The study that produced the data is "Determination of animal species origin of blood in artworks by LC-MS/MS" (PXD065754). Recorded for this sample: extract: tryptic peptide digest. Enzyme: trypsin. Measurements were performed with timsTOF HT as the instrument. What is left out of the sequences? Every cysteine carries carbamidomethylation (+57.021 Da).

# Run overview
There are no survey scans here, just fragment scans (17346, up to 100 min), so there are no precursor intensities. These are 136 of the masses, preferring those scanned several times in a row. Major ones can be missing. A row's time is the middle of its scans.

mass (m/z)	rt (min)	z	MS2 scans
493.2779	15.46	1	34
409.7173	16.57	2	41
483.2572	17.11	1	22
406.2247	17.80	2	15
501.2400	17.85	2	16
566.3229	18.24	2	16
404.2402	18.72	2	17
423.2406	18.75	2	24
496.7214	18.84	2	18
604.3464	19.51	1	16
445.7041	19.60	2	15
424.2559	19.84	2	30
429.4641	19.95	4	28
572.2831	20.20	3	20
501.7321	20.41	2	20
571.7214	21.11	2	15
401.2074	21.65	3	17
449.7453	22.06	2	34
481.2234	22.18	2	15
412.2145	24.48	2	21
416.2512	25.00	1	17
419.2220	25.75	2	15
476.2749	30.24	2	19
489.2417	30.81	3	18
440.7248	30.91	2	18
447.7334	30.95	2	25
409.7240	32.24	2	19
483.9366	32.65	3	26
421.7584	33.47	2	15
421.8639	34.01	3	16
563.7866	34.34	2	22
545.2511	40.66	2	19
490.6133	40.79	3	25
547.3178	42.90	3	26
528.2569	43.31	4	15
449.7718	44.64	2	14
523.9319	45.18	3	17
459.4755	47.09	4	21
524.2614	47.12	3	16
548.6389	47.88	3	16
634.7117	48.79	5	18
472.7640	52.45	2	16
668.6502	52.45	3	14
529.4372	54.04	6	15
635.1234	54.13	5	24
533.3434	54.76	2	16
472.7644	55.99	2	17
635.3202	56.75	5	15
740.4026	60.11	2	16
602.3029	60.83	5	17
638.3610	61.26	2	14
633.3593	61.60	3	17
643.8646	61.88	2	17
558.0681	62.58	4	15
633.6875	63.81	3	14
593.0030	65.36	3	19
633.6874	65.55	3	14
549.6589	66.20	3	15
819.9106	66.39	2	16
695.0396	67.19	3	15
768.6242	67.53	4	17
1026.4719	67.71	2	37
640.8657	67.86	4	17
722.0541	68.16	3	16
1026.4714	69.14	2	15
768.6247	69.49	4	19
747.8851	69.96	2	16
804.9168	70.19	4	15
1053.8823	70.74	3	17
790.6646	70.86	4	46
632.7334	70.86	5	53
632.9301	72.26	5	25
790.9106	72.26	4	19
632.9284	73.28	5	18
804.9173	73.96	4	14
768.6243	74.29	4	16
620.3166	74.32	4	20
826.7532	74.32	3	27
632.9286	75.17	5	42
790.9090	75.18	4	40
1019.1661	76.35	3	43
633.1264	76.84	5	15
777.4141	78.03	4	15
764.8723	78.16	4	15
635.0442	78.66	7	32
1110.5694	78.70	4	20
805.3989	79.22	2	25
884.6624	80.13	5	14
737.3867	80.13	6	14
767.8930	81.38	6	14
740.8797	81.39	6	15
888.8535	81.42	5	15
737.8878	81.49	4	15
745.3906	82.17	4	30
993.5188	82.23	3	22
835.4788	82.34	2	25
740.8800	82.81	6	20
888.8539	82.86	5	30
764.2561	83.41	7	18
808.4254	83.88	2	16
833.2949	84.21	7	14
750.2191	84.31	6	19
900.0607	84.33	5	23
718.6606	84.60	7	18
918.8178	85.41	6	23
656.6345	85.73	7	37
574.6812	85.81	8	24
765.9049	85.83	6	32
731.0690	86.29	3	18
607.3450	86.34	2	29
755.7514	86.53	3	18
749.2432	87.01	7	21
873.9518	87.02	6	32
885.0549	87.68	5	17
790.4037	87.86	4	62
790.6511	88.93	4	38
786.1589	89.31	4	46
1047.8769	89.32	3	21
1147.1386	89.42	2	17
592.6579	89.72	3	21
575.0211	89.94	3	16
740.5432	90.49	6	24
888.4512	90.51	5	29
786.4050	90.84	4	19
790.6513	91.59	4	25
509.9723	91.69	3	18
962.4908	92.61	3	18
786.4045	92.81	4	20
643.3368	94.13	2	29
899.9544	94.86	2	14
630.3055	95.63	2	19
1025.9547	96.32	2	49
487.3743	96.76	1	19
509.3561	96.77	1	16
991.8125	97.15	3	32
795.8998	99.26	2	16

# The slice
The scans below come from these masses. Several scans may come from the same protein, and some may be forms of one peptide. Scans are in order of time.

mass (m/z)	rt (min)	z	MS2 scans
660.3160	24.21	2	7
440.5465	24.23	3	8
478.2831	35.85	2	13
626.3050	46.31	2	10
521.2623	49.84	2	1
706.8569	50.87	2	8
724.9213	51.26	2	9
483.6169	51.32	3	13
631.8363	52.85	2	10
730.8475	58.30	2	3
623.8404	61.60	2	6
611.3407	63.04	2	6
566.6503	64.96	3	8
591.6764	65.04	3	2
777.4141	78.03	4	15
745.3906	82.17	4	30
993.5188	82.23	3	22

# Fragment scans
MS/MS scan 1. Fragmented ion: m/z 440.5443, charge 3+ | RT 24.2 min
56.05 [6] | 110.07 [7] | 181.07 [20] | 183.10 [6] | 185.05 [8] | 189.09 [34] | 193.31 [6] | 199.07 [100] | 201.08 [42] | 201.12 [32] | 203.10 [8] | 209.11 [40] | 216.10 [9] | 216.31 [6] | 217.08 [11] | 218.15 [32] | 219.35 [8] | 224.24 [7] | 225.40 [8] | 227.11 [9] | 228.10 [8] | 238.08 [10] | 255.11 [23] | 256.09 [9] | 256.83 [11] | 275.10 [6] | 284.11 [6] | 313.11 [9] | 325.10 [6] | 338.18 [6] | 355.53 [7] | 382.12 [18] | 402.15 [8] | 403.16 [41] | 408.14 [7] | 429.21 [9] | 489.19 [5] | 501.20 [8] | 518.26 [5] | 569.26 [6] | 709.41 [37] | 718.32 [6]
Annotated peaks: 218.15 -> y2 +AK; 217.08 -> b2 +ES; 489.19 -> b6; 201.12 -> y2-NH3; 338.18 -> y3-NH3; 199.07 -> b2-H2O; 256.09 -> b3-H2O; 189.09 -> a2; 216.10 -> int(GAS); 110.07 -> Imm-H
Candidate peptides:
1) ESGGASLAEYHAK - 90%
From: Apolipoprotein A-I (APOA1, A0ABI7YH13)

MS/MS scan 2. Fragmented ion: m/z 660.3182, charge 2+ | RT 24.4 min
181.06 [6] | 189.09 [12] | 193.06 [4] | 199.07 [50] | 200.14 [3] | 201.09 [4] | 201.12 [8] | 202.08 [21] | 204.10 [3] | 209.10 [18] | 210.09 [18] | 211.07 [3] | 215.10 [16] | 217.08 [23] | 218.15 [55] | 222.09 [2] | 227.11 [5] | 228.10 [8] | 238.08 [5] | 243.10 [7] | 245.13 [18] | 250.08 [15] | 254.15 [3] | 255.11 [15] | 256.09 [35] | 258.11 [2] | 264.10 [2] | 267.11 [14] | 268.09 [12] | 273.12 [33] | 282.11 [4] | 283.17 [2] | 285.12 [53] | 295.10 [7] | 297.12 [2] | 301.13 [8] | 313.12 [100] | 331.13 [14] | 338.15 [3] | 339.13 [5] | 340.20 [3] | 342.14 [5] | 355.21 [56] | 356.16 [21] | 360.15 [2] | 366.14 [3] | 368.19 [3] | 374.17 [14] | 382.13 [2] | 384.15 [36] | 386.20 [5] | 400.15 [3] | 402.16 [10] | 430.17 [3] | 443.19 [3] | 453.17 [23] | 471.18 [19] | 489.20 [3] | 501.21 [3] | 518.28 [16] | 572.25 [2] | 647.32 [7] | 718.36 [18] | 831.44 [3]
Same neutral mass as scan 1, at another charge and at about the same time. Recurring here: scan 1's b2, b6 and y2.
Annotated peaks: 218.15 -> y2 +AK; 355.21 -> y3 +H; 518.28 -> y4 +Y; 647.32 -> y5 +E; 718.36 -> y6 +A; 831.44 -> y7 +L; 217.08 -> b2 +ES; 331.13 -> b4 +GG; 402.16 -> b5 +A; 489.20 -> b6 +S; 201.12 -> y2-NH3; 199.07 -> b2-H2O; 256.09 -> b3-H2O; 313.12 -> b4-H2O; 384.15 -> b5-H2O; 471.18 -> b6-H2O; 189.09 -> a2; 374.17 -> a5; 201.09 -> int(AE); 202.08 -> int(SGG); 209.10 -> int(HA); 273.12 -> int(SGGA); 301.13 -> int(YH); 430.17 -> int(EYH)
Candidate peptides:
1) ESGGASLAEYHAK - 99%
From: Apolipoprotein A-I (APOA1, A0ABI7YH13)

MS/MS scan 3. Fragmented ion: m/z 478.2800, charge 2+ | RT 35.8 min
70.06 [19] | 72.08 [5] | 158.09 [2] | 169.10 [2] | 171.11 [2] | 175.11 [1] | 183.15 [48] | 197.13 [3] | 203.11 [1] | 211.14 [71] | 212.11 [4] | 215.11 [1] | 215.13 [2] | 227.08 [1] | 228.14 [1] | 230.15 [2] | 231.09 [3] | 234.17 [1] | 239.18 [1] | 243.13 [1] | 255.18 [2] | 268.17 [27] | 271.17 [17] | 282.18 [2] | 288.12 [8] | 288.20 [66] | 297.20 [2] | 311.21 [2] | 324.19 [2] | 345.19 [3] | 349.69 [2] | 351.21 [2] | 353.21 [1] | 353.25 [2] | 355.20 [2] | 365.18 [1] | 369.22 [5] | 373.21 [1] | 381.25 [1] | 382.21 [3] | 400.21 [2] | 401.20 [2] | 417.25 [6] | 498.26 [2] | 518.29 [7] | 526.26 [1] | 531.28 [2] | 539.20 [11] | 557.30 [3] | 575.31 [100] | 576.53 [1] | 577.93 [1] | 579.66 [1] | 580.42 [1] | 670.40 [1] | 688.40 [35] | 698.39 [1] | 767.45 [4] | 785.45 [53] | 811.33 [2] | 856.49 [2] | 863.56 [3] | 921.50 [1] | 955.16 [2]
Annotated peaks: 288.20 -> y2 +LR; 417.25 -> y3 +E; 518.29 -> y4 +T; 575.31 -> y5 +G; 688.40 -> y6 +L; 785.45 -> y7 +P; 856.49 -> y8 +A; 171.11 -> b2 +VA; 268.17 -> b3 +P; 381.25 -> b4 +L; 158.09 -> y1-NH3; 271.17 -> y2-NH3; 400.21 -> y3-NH3; 557.30 -> y5-H2O; 670.40 -> y6-H2O; 767.45 -> y7-H2O; 353.25 -> a4; 169.10 -> int(AP); 183.15 -> int(PL-CO); 211.14 -> int(PL); 243.13 -> int(EL); 288.12 -> int(GTE); 369.22 -> int(PLGT); 401.20 -> int(LGTE); 498.26 -> int(PLGTE); 70.06 -> Imm-P; 72.08 -> Imm-V
Candidate peptides:
1) VAPLGTELR - 99%
From: Apolipoprotein A-I (APOA1, A0ABI7YH13)

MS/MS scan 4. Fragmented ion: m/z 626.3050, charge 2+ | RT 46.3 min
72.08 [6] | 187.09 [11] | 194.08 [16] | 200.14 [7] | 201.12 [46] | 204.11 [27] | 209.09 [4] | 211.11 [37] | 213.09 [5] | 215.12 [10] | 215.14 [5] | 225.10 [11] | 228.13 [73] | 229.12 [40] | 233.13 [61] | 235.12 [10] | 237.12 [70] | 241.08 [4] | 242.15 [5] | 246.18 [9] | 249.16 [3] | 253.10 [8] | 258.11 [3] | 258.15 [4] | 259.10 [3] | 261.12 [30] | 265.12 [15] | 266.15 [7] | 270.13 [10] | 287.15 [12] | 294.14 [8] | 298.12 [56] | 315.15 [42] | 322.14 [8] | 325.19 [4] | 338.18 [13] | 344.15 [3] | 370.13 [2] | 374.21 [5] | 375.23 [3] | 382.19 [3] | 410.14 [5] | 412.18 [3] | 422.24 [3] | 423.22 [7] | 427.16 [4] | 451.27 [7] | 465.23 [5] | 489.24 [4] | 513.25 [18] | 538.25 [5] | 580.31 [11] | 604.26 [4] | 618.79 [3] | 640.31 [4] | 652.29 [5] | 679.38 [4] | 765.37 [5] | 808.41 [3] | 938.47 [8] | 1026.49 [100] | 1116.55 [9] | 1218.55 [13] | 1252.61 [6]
Annotated peaks: 338.18 -> y2 +YR; 451.27 -> y3 +L; 580.31 -> y4 +E; 679.38 -> y5 +V; 808.41 -> y6 +E; 315.15 -> b2 +WQ; 298.12 -> b2-NH3; 427.16 -> b3-NH3; 287.15 -> a2; 72.08 -> Imm-V
Candidate peptides:
1) WQEEVELYR - 99%
From: Apolipoprotein A-I (APOA1, A0ABI7YH13)

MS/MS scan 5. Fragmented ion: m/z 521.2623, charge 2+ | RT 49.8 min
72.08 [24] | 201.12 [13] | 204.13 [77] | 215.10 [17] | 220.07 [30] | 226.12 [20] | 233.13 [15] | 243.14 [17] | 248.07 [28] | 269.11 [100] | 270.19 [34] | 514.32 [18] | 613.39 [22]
Annotated peaks: 269.11 -> y2 +SY; 270.19 -> b2 +RL; 514.32 -> b4 +PF; 613.39 -> b5 +V; 72.08 -> Imm-V
Candidate peptides:
1) RLPFVCSY - 99%
From: C-type lectin domain-containing protein (PRG3, A0ABI7Y8M1)

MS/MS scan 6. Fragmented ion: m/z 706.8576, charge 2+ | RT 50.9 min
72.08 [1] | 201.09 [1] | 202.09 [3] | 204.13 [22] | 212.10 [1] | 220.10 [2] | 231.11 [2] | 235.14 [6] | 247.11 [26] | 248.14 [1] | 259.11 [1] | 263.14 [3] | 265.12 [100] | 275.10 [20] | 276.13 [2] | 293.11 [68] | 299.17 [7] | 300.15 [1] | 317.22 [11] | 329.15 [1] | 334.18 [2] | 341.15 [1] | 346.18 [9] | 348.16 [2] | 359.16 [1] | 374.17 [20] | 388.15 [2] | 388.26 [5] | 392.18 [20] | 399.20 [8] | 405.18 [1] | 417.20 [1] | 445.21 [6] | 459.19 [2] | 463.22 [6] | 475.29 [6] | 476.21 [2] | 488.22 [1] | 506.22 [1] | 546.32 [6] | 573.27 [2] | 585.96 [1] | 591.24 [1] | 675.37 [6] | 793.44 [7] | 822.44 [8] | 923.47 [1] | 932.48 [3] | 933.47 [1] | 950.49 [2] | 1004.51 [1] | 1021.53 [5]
Annotated peaks: 204.13 -> y2 +GK; 317.22 -> y3 +L; 388.26 -> y4 +A; 475.29 -> y5 +S; 546.32 -> y6 +A; 675.37 -> y7 +E; 822.44 -> y8 +F; 950.49 -> y9 +Q; 1021.53 -> y10 +A; 293.11 -> b2 +EY; 392.18 -> b3 +V; 463.22 -> b4 +A; 932.48 -> y9-H2O; 933.47 -> y9-NH3; 1004.51 -> y10-NH3; 275.10 -> b2-H2O; 374.17 -> b3-H2O; 445.21 -> b4-H2O; 573.27 -> b5-H2O; 265.12 -> a2; 201.09 -> int(EA); 235.14 -> int(YV-CO); 248.14 -> int(QF-CO); 263.14 -> int(YV); 276.13 -> int(QF); 299.17 -> int(VAQ); 334.18 -> int(YVA); 348.16 -> int(FEA); 359.16 -> int(EASA); 405.18 -> int(QFE); 476.21 -> int(AQFE); 72.08 -> Imm-V
Candidate peptides:
1) EYVAQFEASALGK - 99%
From: Apolipoprotein A-I (APOA1, A0ABI7YH13)

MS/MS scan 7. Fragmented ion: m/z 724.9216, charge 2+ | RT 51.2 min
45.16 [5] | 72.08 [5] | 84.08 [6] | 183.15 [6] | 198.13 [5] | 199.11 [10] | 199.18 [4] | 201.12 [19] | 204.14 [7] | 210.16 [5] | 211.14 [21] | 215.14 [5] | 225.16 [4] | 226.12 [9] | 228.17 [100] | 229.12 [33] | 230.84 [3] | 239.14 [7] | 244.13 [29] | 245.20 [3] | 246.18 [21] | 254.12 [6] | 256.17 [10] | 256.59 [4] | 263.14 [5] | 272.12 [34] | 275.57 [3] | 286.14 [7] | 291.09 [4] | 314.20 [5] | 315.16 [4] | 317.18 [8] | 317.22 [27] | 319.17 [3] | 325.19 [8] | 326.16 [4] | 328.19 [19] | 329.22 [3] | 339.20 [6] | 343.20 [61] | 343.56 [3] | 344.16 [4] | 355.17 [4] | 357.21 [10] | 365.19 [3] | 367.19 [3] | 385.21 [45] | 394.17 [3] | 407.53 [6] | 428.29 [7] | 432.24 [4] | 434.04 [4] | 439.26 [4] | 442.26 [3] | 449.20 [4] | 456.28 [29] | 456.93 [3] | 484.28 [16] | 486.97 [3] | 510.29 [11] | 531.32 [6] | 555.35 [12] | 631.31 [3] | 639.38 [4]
Annotated peaks: 246.18 -> y2 +VK; 317.22 -> y3 +A; 432.24 -> y4 +D; 531.32 -> y5 +V; 228.17 -> b2 +VK; 343.20 -> b3 +D; 456.28 -> b4 +L; 555.35 -> b5 +V; 210.16 -> b2-H2O; 211.14 -> b2-NH3; 325.19 -> b3-H2O; 439.26 -> b4-NH3; 428.29 -> a4; 201.12 -> int(VT); 229.12 -> int(DL); 244.13 -> int(KD); 263.14 -> int(VY); 328.19 -> int(DLV); 357.21 -> int(KDL); 385.21 -> int(VDAV); 449.20 -> int(YVDA); 72.08 -> Imm-V
Candidate peptides:
1) VKDLVTVYVDAVK - 99%
From: Apolipoprotein A-I (APOA1, A0ABI7YH13)

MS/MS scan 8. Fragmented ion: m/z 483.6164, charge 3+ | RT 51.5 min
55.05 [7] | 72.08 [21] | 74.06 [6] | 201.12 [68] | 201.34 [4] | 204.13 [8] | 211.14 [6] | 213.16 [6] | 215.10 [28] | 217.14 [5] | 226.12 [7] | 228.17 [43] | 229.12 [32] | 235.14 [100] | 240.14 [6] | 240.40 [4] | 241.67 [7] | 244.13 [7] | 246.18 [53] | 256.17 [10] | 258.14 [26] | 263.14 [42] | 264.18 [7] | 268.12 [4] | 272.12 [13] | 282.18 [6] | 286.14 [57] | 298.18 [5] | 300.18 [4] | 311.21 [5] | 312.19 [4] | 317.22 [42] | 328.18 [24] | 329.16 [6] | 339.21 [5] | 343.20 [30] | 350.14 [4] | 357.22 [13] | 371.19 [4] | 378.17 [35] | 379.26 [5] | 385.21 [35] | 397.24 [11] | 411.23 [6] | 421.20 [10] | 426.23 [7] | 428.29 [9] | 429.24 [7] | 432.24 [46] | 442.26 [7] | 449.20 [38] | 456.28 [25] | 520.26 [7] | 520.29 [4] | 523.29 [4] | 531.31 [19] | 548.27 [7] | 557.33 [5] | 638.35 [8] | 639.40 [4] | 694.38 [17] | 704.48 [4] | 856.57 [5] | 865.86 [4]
The same neutral mass as scan 7, in a different charge state and at about the same time. Recurring here: that scan's b2, b3, b4, y2, y3, y4 and y5.
Annotated peaks: 74.06 -> y1^2 +K; 246.18 -> y2 +V; 317.22 -> y3 +A; 432.24 -> y4 +D; 531.31 -> y5 +V; 694.38 -> y6 +Y; 228.17 -> b2 +VK; 343.20 -> b3 +D; 456.28 -> b4 +L; 211.14 -> b2-NH3; 428.29 -> a4; 286.14 -> int(VDA); 357.22 -> int(KDL); 378.17 -> int(YVD); 385.21 -> int(VDAV); 429.24 -> int(DLVT); 449.20 -> int(YVDA); 72.08 -> Imm-V
Candidate peptides:
1) VKDLVTVYVDAVK - 99%
From: Apolipoprotein A-I (APOA1, A0ABI7YH13)

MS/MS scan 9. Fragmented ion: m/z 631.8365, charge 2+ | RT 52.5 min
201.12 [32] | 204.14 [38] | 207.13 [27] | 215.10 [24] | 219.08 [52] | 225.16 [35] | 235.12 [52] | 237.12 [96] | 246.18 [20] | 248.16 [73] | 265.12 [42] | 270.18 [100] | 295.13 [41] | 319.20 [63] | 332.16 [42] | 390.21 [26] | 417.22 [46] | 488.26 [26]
Annotated peaks: 248.16 -> y2 +TK; 319.20 -> y3 +A; 270.18 -> b3 +VGL; 417.22 -> b4 +M[+15.9949]; 488.26 -> b5 +A; 332.16 -> int(LM[+15.9949]A)
Candidate peptides:
1) VGLM[+15.9949]AIVDEATK - 90%
From: Apolipoprotein A-I (APOA1, A0ABI7YH13)

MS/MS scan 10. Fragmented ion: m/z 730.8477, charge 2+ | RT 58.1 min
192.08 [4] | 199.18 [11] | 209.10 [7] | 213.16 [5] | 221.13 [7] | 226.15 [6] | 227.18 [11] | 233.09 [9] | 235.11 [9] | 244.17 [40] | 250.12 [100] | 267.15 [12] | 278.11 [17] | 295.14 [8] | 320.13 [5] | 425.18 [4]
Annotated peaks: 244.17 -> y2 +PK; 278.11 -> b2 +NY; 425.18 -> b3 +F; 226.15 -> y2-H2O; 250.12 -> a2
Candidate peptides:
1) NYFSCSPFTIPK - 90%
From: Pregnancy zone protein-like (PZP, A0ABI7YCX2)

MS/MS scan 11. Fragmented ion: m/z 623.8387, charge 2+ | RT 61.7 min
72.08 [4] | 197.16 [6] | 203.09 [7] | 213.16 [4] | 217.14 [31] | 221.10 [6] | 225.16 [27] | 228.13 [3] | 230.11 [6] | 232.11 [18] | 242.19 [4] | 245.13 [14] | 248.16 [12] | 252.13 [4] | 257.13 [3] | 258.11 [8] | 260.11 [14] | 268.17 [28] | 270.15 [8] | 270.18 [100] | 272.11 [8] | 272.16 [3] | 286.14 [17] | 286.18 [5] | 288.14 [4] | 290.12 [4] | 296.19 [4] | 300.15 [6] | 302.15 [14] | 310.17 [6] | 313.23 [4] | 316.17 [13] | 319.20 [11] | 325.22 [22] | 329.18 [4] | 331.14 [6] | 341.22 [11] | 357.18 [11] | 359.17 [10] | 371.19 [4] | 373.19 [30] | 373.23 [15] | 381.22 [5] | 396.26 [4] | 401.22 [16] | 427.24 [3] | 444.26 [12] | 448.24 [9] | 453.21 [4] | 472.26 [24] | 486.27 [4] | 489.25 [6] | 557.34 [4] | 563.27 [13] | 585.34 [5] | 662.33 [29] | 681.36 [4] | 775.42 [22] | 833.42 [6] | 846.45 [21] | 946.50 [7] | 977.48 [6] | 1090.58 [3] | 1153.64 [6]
Relative to scan 9, this peptide measures about 16.00 Da lighter. The peaks in common include scan 9's b3, y2 and y3. Moved by the same mass: scan 9's b4 to 401.22, b5 to 472.26.
Annotated peaks: 248.16 -> y2 +TK; 319.20 -> y3 +A; 448.24 -> y4 +E; 563.27 -> y5 +D; 662.33 -> y6 +V; 775.42 -> y7 +I; 846.45 -> y8 +A; 489.25 -> y9^2 +M; 1090.58 -> y10 +L; 270.18 -> b3 +VGL; 401.22 -> b4 +M; 472.26 -> b5 +A; 585.34 -> b6 +I; 242.19 -> a3; 373.23 -> a4; 444.26 -> a5; 557.34 -> a6; 302.15 -> int(GLM); 316.17 -> int(LMA); 373.19 -> int(GLMA); 72.08 -> Imm-V
Candidate peptides:
1) VGLMAIVDEATK - 99%
From: Apolipoprotein A-I (APOA1, A0ABI7YH13)

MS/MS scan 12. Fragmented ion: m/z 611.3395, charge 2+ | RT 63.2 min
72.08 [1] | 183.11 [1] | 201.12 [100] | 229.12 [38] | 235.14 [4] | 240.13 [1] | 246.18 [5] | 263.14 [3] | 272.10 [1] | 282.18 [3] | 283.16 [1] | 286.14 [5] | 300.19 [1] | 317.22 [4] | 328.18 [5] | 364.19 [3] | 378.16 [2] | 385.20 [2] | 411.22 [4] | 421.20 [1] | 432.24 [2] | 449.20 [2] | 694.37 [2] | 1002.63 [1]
Relative to scan 8, the neutral mass is about 227.16 Da lighter. Shared peaks include scan 8's y2, y3, y4 and y6. Moved by the same mass: scan 8's b4 to 229.12 (b2 here).
Annotated peaks: 246.18 -> y2 +VK; 317.22 -> y3 +A; 432.24 -> y4 +D; 694.37 -> y6 +YV; 229.12 -> b2 +DL; 328.18 -> b3 +V; 411.22 -> b4-H2O; 201.12 -> a2; 300.19 -> a3; 235.14 -> int(VY-CO); 263.14 -> int(VY); 286.14 -> int(VDA); 364.19 -> int(TVY); 449.20 -> int(YVDA); 72.08 -> Imm-V
Candidate peptides:
1) DLVTVYVDAVK - 99%
From: Apolipoprotein A-I (APOA1, A0ABI7YH13)

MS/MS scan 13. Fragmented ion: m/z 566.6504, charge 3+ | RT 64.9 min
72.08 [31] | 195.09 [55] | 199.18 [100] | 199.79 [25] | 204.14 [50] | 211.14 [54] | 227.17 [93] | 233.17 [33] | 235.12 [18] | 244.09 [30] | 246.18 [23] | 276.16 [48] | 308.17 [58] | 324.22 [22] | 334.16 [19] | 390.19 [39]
Annotated peaks: none made
Candidate peptides: none found

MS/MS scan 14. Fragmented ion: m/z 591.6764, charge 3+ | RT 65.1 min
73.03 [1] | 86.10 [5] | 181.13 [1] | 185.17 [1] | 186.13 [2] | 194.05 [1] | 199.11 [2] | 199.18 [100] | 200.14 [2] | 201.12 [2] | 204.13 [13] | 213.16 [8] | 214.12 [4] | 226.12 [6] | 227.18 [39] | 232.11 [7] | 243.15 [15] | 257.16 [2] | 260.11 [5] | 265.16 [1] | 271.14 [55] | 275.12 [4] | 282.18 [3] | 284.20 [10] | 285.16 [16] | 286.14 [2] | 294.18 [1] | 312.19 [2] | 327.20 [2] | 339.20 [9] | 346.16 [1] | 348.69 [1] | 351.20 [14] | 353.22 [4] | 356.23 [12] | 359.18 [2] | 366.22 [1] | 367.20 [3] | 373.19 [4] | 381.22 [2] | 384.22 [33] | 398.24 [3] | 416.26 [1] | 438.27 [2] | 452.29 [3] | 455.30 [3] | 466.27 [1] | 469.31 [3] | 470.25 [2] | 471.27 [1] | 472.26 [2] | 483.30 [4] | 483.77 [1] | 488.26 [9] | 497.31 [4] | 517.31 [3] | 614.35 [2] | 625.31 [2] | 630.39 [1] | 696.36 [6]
Annotated peaks: 204.13 -> y2 +GK; 351.20 -> y3 +F; 227.18 -> b2 +LL; 284.20 -> b3 +G; 398.24 -> b4 +N; 497.31 -> b5 +V; 381.22 -> b4-NH3; 199.18 -> a2; 469.31 -> a5; 185.17 -> int(VL-CO); 213.16 -> int(VL); 214.12 -> int(NV); 232.11 -> int(VC-CO); 260.11 -> int(VC); 271.14 -> int(GNV); 285.16 -> int(LGN); 327.20 -> int(NVL); 373.19 -> int(LVC); 384.22 -> int(LGNV); 472.26 -> int(VLVC); 86.10 -> Imm-L/I
Candidate peptides:
1) LLGNVLVCVLARNFGK - 85%
From: Hemoglobin subunit delta (HBD, P02042, Homo sapiens) (or a close relative)

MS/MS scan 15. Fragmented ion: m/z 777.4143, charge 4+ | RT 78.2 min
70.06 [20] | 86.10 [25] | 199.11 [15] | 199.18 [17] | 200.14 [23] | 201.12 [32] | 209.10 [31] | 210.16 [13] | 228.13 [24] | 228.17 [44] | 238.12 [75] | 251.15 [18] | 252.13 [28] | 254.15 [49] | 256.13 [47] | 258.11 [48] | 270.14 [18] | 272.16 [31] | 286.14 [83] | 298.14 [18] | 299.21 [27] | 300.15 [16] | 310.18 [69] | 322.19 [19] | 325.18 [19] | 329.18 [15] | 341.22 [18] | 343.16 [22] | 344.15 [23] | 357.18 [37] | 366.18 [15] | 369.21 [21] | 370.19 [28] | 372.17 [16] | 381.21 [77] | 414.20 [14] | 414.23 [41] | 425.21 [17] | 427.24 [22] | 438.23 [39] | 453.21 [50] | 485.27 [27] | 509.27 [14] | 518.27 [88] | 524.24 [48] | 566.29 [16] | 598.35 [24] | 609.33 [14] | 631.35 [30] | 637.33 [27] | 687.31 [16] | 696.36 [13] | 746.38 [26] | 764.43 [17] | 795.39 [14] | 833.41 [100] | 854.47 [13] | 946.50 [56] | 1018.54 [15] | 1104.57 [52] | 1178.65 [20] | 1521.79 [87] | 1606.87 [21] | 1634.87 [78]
Annotated peaks: 310.18 -> y2 +YK; 381.21 -> y3 +A; 518.27 -> y4 +H; 631.35 -> y5 +L; 746.38 -> y6 +D; 833.41 -> y7 +S; 946.50 -> y8 +L; 509.27 -> y9^2 +A; 1104.57 -> y10 +S; 609.33 -> y11^2 +L; 228.17 -> b2 +KV; 299.21 -> b3 +A; 414.23 -> b4 +D; 485.27 -> b5 +A; 598.35 -> b6 +L; 1178.65 -> b12; 1521.79 -> b15 +LDD; 1634.87 -> b16 +L; 210.16 -> b2-H2O; 199.11 -> b4-NH3^2; 427.24 -> b9-H2O^2; 1606.87 -> a16; 201.12 -> int(LS); 209.10 -> int(AH); 238.12 -> int(PSA-H2O); 251.15 -> int(HL); 254.15 -> int(TAV-H2O); 256.13 -> int(PSA); 258.11 -> int(ADA); 272.16 -> int(TAV); 286.14 -> int(VAD); 300.15 -> int(DAL); 322.19 -> int(AHL); 357.18 -> int(VADA); 366.18 -> int(HLD); 369.21 -> int(LPSA); 372.17 -> int(HAY); 453.21 -> int(SDLH); 70.06 -> Imm-P; 86.10 -> Imm-L/I
Candidate peptides:
1) KVADALTTAVAHLDDLPSALSALSDLHAYK - 99%
From: Hemoglobin subunit alpha1 (HBQ1, A0A5B8JID5, Canis lupus) (or a close relative)

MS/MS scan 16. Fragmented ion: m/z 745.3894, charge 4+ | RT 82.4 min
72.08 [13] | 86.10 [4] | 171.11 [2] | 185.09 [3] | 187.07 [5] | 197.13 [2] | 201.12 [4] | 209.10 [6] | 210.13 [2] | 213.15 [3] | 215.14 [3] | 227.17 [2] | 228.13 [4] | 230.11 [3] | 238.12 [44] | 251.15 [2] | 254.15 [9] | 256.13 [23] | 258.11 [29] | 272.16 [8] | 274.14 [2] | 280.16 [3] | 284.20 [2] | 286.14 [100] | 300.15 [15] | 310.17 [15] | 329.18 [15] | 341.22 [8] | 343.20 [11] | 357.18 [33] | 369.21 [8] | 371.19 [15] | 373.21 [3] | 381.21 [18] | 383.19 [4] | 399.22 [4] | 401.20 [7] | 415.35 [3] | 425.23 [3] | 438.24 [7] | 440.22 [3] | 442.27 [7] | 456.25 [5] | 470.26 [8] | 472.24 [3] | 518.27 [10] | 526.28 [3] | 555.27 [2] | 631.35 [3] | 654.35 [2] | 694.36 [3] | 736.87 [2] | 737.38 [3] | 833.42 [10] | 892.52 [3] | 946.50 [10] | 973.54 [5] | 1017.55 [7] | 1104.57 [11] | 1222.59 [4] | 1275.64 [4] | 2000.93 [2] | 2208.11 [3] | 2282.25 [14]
Compared with scan 15, this peptide measures about 128.10 Da lighter. The peaks in common include that scan's y2, y3, y4, y7, y8 and y10. Shifted by that mass: scan 15's b4 to 286.14 (b3 here), b5 to 357.18 (b4 here), b6 to 470.26 (b5 here).
Annotated peaks: 310.17 -> y2 +YK; 381.21 -> y3 +A; 518.27 -> y4 +H; 833.42 -> y7 +SDL; 946.50 -> y8 +L; 1104.57 -> y10 +SA; 171.11 -> b2 +VA; 286.14 -> b3 +D; 357.18 -> b4 +A; 470.26 -> b5 +L; 654.35 -> b7-H2O; 329.18 -> a4; 442.27 -> a5; 185.09 -> int(PS); 197.13 -> int(LT-H2O); 201.12 -> int(LS); 209.10 -> int(AH); 215.14 -> int(LT); 238.12 -> int(PSA-H2O); 251.15 -> int(HL); 254.15 -> int(TAV-H2O); 256.13 -> int(PSA); 258.11 -> int(ADA); 272.16 -> int(TAV); 274.14 -> int(TTA); 300.15 -> int(DAL); 343.20 -> int(TAVA); 369.21 -> int(LPSA); 371.19 -> int(ADAL); 373.21 -> int(TTAV); 401.20 -> int(DALT); 456.25 -> int(PSALS); 72.08 -> Imm-V; 86.10 -> Imm-L/I
Candidate peptides:
1) VADALTTAVAHLDDLPSALSALSDLHAYK - 90%
From: Hemoglobin subunit alpha1 (HBQ1, A0A5B8JID5, Canis lupus) (or a close relative)

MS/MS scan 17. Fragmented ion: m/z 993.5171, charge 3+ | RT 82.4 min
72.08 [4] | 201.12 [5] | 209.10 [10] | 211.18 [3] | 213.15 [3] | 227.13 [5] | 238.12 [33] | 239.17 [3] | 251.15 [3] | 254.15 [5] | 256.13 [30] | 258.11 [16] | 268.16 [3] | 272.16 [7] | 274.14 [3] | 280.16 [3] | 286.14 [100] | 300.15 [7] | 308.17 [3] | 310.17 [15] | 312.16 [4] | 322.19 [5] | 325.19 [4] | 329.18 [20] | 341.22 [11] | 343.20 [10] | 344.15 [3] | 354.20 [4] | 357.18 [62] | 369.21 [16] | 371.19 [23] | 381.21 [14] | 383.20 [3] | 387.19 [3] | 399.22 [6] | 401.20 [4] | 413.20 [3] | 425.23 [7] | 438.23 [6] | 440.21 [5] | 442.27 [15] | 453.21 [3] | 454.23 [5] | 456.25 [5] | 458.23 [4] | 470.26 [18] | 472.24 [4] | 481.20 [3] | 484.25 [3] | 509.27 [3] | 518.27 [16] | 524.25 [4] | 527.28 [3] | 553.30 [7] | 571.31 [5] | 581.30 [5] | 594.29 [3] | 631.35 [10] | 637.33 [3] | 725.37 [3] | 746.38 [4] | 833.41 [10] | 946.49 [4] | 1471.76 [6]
Same neutral mass as scan 16, at another charge and at about the same time. Shared peaks include that scan's b3, b4, b5, y2, y3, y4, y7 and y8.
Annotated peaks: 310.17 -> y2 +YK; 381.21 -> y3 +A; 518.27 -> y4 +H; 631.35 -> y5 +L; 746.38 -> y6 +D; 833.41 -> y7 +S; 946.49 -> y8 +L; 509.27 -> y9^2 +A; 286.14 -> b3 +VAD; 357.18 -> b4 +A; 470.26 -> b5 +L; 571.31 -> b6 +T; 553.30 -> b6-H2O; 725.37 -> b8-H2O; 329.18 -> a4; 442.27 -> a5; 201.12 -> int(LS); 209.10 -> int(AH); 238.12 -> int(PSA-H2O); 251.15 -> int(HL); 254.15 -> int(TAV-H2O); 256.13 -> int(PSA); 258.11 -> int(ADA); 272.16 -> int(TAV); 300.15 -> int(DAL); 308.17 -> int(VAH); 343.20 -> int(TAVA); 369.21 -> int(LPSA); 371.19 -> int(ADAL); 387.19 -> int(ALSD); 401.20 -> int(DALT); 413.20 -> int(DLPS); 456.25 -> int(PSALS); 481.20 -> int(HLDD); 527.28 -> int(PSALSA); 72.08 -> Imm-V
Candidate peptides:
1) VADALTTAVAHLDDLPSALSALSDLHAYK - 90%
From: Hemoglobin subunit alpha1 (HBQ1, A0A5B8JID5, Canis lupus) (or a close relative)

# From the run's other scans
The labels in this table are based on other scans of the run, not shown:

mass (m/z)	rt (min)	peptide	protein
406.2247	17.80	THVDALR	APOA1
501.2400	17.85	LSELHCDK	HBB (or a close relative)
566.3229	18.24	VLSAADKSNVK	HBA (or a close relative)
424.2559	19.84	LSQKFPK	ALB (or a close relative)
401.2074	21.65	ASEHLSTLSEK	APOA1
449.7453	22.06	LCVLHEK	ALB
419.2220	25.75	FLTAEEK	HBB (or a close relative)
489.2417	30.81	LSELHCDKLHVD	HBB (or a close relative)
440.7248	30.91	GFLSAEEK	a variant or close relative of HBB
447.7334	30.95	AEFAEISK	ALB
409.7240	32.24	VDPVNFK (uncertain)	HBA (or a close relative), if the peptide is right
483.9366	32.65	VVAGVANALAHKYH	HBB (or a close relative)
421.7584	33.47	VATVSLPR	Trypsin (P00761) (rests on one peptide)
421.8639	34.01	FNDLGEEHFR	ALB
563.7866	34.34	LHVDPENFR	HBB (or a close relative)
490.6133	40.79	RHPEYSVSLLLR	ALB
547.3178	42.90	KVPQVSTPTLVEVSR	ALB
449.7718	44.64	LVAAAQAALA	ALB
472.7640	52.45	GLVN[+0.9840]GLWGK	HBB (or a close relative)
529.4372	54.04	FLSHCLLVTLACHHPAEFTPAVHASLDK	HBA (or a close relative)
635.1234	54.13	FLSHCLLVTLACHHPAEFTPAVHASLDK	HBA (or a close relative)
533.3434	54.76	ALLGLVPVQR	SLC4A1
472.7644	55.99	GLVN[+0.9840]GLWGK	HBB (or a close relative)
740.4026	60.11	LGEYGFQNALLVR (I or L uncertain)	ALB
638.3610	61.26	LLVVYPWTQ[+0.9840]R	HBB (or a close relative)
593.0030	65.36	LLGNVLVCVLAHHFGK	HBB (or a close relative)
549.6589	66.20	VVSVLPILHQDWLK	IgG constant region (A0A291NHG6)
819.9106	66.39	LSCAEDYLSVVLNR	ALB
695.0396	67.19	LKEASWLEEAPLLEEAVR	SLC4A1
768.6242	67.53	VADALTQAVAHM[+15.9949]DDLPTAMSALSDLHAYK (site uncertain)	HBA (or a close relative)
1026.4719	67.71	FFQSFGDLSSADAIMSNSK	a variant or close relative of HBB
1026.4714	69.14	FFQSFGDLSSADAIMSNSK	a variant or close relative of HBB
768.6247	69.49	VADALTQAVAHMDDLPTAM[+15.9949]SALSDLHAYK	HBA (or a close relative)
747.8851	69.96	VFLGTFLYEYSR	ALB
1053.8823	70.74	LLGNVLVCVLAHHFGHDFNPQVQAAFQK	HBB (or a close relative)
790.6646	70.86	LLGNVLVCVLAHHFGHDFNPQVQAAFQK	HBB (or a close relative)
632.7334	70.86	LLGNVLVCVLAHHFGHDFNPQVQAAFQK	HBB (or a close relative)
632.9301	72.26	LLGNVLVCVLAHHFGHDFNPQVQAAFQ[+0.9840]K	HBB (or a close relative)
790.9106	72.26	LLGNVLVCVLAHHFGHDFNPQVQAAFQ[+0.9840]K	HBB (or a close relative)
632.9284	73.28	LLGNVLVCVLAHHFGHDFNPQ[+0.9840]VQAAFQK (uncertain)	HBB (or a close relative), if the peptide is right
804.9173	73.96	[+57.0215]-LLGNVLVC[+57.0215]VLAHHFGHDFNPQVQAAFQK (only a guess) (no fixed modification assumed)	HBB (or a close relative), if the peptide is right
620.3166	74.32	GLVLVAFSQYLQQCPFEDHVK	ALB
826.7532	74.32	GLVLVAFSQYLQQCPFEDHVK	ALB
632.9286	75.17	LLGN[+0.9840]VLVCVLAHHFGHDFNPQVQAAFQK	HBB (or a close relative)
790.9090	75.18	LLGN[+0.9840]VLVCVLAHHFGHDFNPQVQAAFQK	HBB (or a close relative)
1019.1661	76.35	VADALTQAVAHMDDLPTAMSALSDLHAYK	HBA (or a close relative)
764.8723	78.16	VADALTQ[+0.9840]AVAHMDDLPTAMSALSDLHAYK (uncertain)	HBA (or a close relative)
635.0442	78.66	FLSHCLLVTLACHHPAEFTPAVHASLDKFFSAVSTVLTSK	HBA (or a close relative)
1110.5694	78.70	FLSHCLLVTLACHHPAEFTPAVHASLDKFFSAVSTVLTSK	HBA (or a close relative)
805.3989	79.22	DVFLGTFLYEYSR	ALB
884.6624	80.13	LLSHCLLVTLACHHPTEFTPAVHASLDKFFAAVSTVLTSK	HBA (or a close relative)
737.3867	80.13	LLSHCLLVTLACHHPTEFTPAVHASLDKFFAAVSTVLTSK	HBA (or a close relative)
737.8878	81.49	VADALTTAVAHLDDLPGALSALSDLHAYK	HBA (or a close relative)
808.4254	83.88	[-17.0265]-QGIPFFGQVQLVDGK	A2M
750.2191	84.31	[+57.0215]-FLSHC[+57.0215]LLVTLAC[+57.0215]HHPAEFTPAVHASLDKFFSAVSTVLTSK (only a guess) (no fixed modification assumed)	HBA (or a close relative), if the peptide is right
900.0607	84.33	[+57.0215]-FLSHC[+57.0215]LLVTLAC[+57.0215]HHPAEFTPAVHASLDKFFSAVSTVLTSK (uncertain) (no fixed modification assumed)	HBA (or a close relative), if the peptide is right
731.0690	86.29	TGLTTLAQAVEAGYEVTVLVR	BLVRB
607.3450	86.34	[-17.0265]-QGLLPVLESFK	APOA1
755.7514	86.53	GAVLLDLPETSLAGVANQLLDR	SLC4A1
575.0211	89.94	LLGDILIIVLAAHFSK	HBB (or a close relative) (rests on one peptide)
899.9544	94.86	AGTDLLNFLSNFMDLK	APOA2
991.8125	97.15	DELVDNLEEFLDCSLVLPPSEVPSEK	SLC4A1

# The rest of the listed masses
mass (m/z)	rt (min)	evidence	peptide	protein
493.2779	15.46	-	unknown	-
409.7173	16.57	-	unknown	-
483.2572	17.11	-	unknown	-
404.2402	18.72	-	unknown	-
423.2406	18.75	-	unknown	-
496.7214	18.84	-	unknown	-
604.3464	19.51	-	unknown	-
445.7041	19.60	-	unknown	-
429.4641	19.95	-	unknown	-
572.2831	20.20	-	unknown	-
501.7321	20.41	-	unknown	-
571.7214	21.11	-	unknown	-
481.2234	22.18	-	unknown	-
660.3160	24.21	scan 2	ESGGASLAEYHAK	APOA1
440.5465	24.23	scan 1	ESGGASLAEYHAK	APOA1
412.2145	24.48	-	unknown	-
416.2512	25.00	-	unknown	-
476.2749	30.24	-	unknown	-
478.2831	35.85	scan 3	VAPLGTELR	APOA1
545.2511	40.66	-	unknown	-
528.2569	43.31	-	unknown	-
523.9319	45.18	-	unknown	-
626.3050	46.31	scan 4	WQEEVELYR	APOA1
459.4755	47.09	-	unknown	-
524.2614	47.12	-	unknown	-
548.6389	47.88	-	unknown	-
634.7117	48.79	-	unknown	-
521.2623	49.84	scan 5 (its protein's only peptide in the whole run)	RLPFVCSY	PRG3 (rests on one peptide)
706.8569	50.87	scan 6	EYVAQFEASALGK	APOA1
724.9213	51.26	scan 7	VKDLVTVYVDAVK	APOA1
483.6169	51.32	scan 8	VKDLVTVYVDAVK	APOA1
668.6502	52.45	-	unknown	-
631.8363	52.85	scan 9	VGLM[+15.9949]AIVDEATK	APOA1
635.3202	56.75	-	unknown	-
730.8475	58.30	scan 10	NYFSCSPFTIPK	PZP
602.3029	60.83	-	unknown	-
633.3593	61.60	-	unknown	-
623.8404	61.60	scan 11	VGLMAIVDEATK	APOA1
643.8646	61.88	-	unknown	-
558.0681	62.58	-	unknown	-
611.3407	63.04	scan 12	DLVTVYVDAVK	APOA1
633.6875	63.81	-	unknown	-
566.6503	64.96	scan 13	unknown	-
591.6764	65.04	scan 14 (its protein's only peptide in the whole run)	LLGNVLVCVLARNFGK	HBD (or a close relative) (rests on one peptide)
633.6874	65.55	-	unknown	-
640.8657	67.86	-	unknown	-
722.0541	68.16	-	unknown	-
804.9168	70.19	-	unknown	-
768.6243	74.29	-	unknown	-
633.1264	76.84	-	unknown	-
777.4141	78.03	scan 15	KVADALTTAVAHLDDLPSALSALSDLHAYK	HBQ1 (or a close relative)
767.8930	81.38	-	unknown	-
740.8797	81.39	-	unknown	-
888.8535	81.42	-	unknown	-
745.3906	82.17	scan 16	VADALTTAVAHLDDLPSALSALSDLHAYK	HBQ1 (or a close relative)
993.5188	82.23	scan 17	VADALTTAVAHLDDLPSALSALSDLHAYK	HBQ1 (or a close relative)
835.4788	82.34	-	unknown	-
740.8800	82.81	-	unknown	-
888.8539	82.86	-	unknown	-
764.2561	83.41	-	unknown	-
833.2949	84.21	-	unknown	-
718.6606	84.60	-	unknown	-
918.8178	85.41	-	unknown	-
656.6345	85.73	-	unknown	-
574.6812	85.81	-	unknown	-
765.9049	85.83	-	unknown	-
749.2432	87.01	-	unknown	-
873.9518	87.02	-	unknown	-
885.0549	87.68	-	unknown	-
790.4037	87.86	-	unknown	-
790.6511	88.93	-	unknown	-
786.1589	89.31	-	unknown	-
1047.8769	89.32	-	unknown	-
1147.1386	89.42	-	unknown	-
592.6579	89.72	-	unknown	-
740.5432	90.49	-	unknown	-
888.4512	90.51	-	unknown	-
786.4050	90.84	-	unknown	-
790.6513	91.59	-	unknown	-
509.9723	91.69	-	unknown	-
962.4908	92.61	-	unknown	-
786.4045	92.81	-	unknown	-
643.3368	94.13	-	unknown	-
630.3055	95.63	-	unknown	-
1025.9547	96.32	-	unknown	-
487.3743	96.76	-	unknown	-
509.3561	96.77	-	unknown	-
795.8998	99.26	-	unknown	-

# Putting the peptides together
- Scans 1, 2, 3, 4, 6, 7, 8, 9, 11 and 12: 7 peptides of Apolipoprotein A-I (APOA1, A0ABI7YH13). These scans cover residues 84-96, 101-113, 181-189, 192-200, 256-268 and 300-311 of its 316 residues.
- Scans 15, 16 and 17: 2 peptides of Hemoglobin subunit alpha1 (HBQ1, A0A5B8JID5, Canis lupus). These scans cover residues 62-91 of its 142 residues.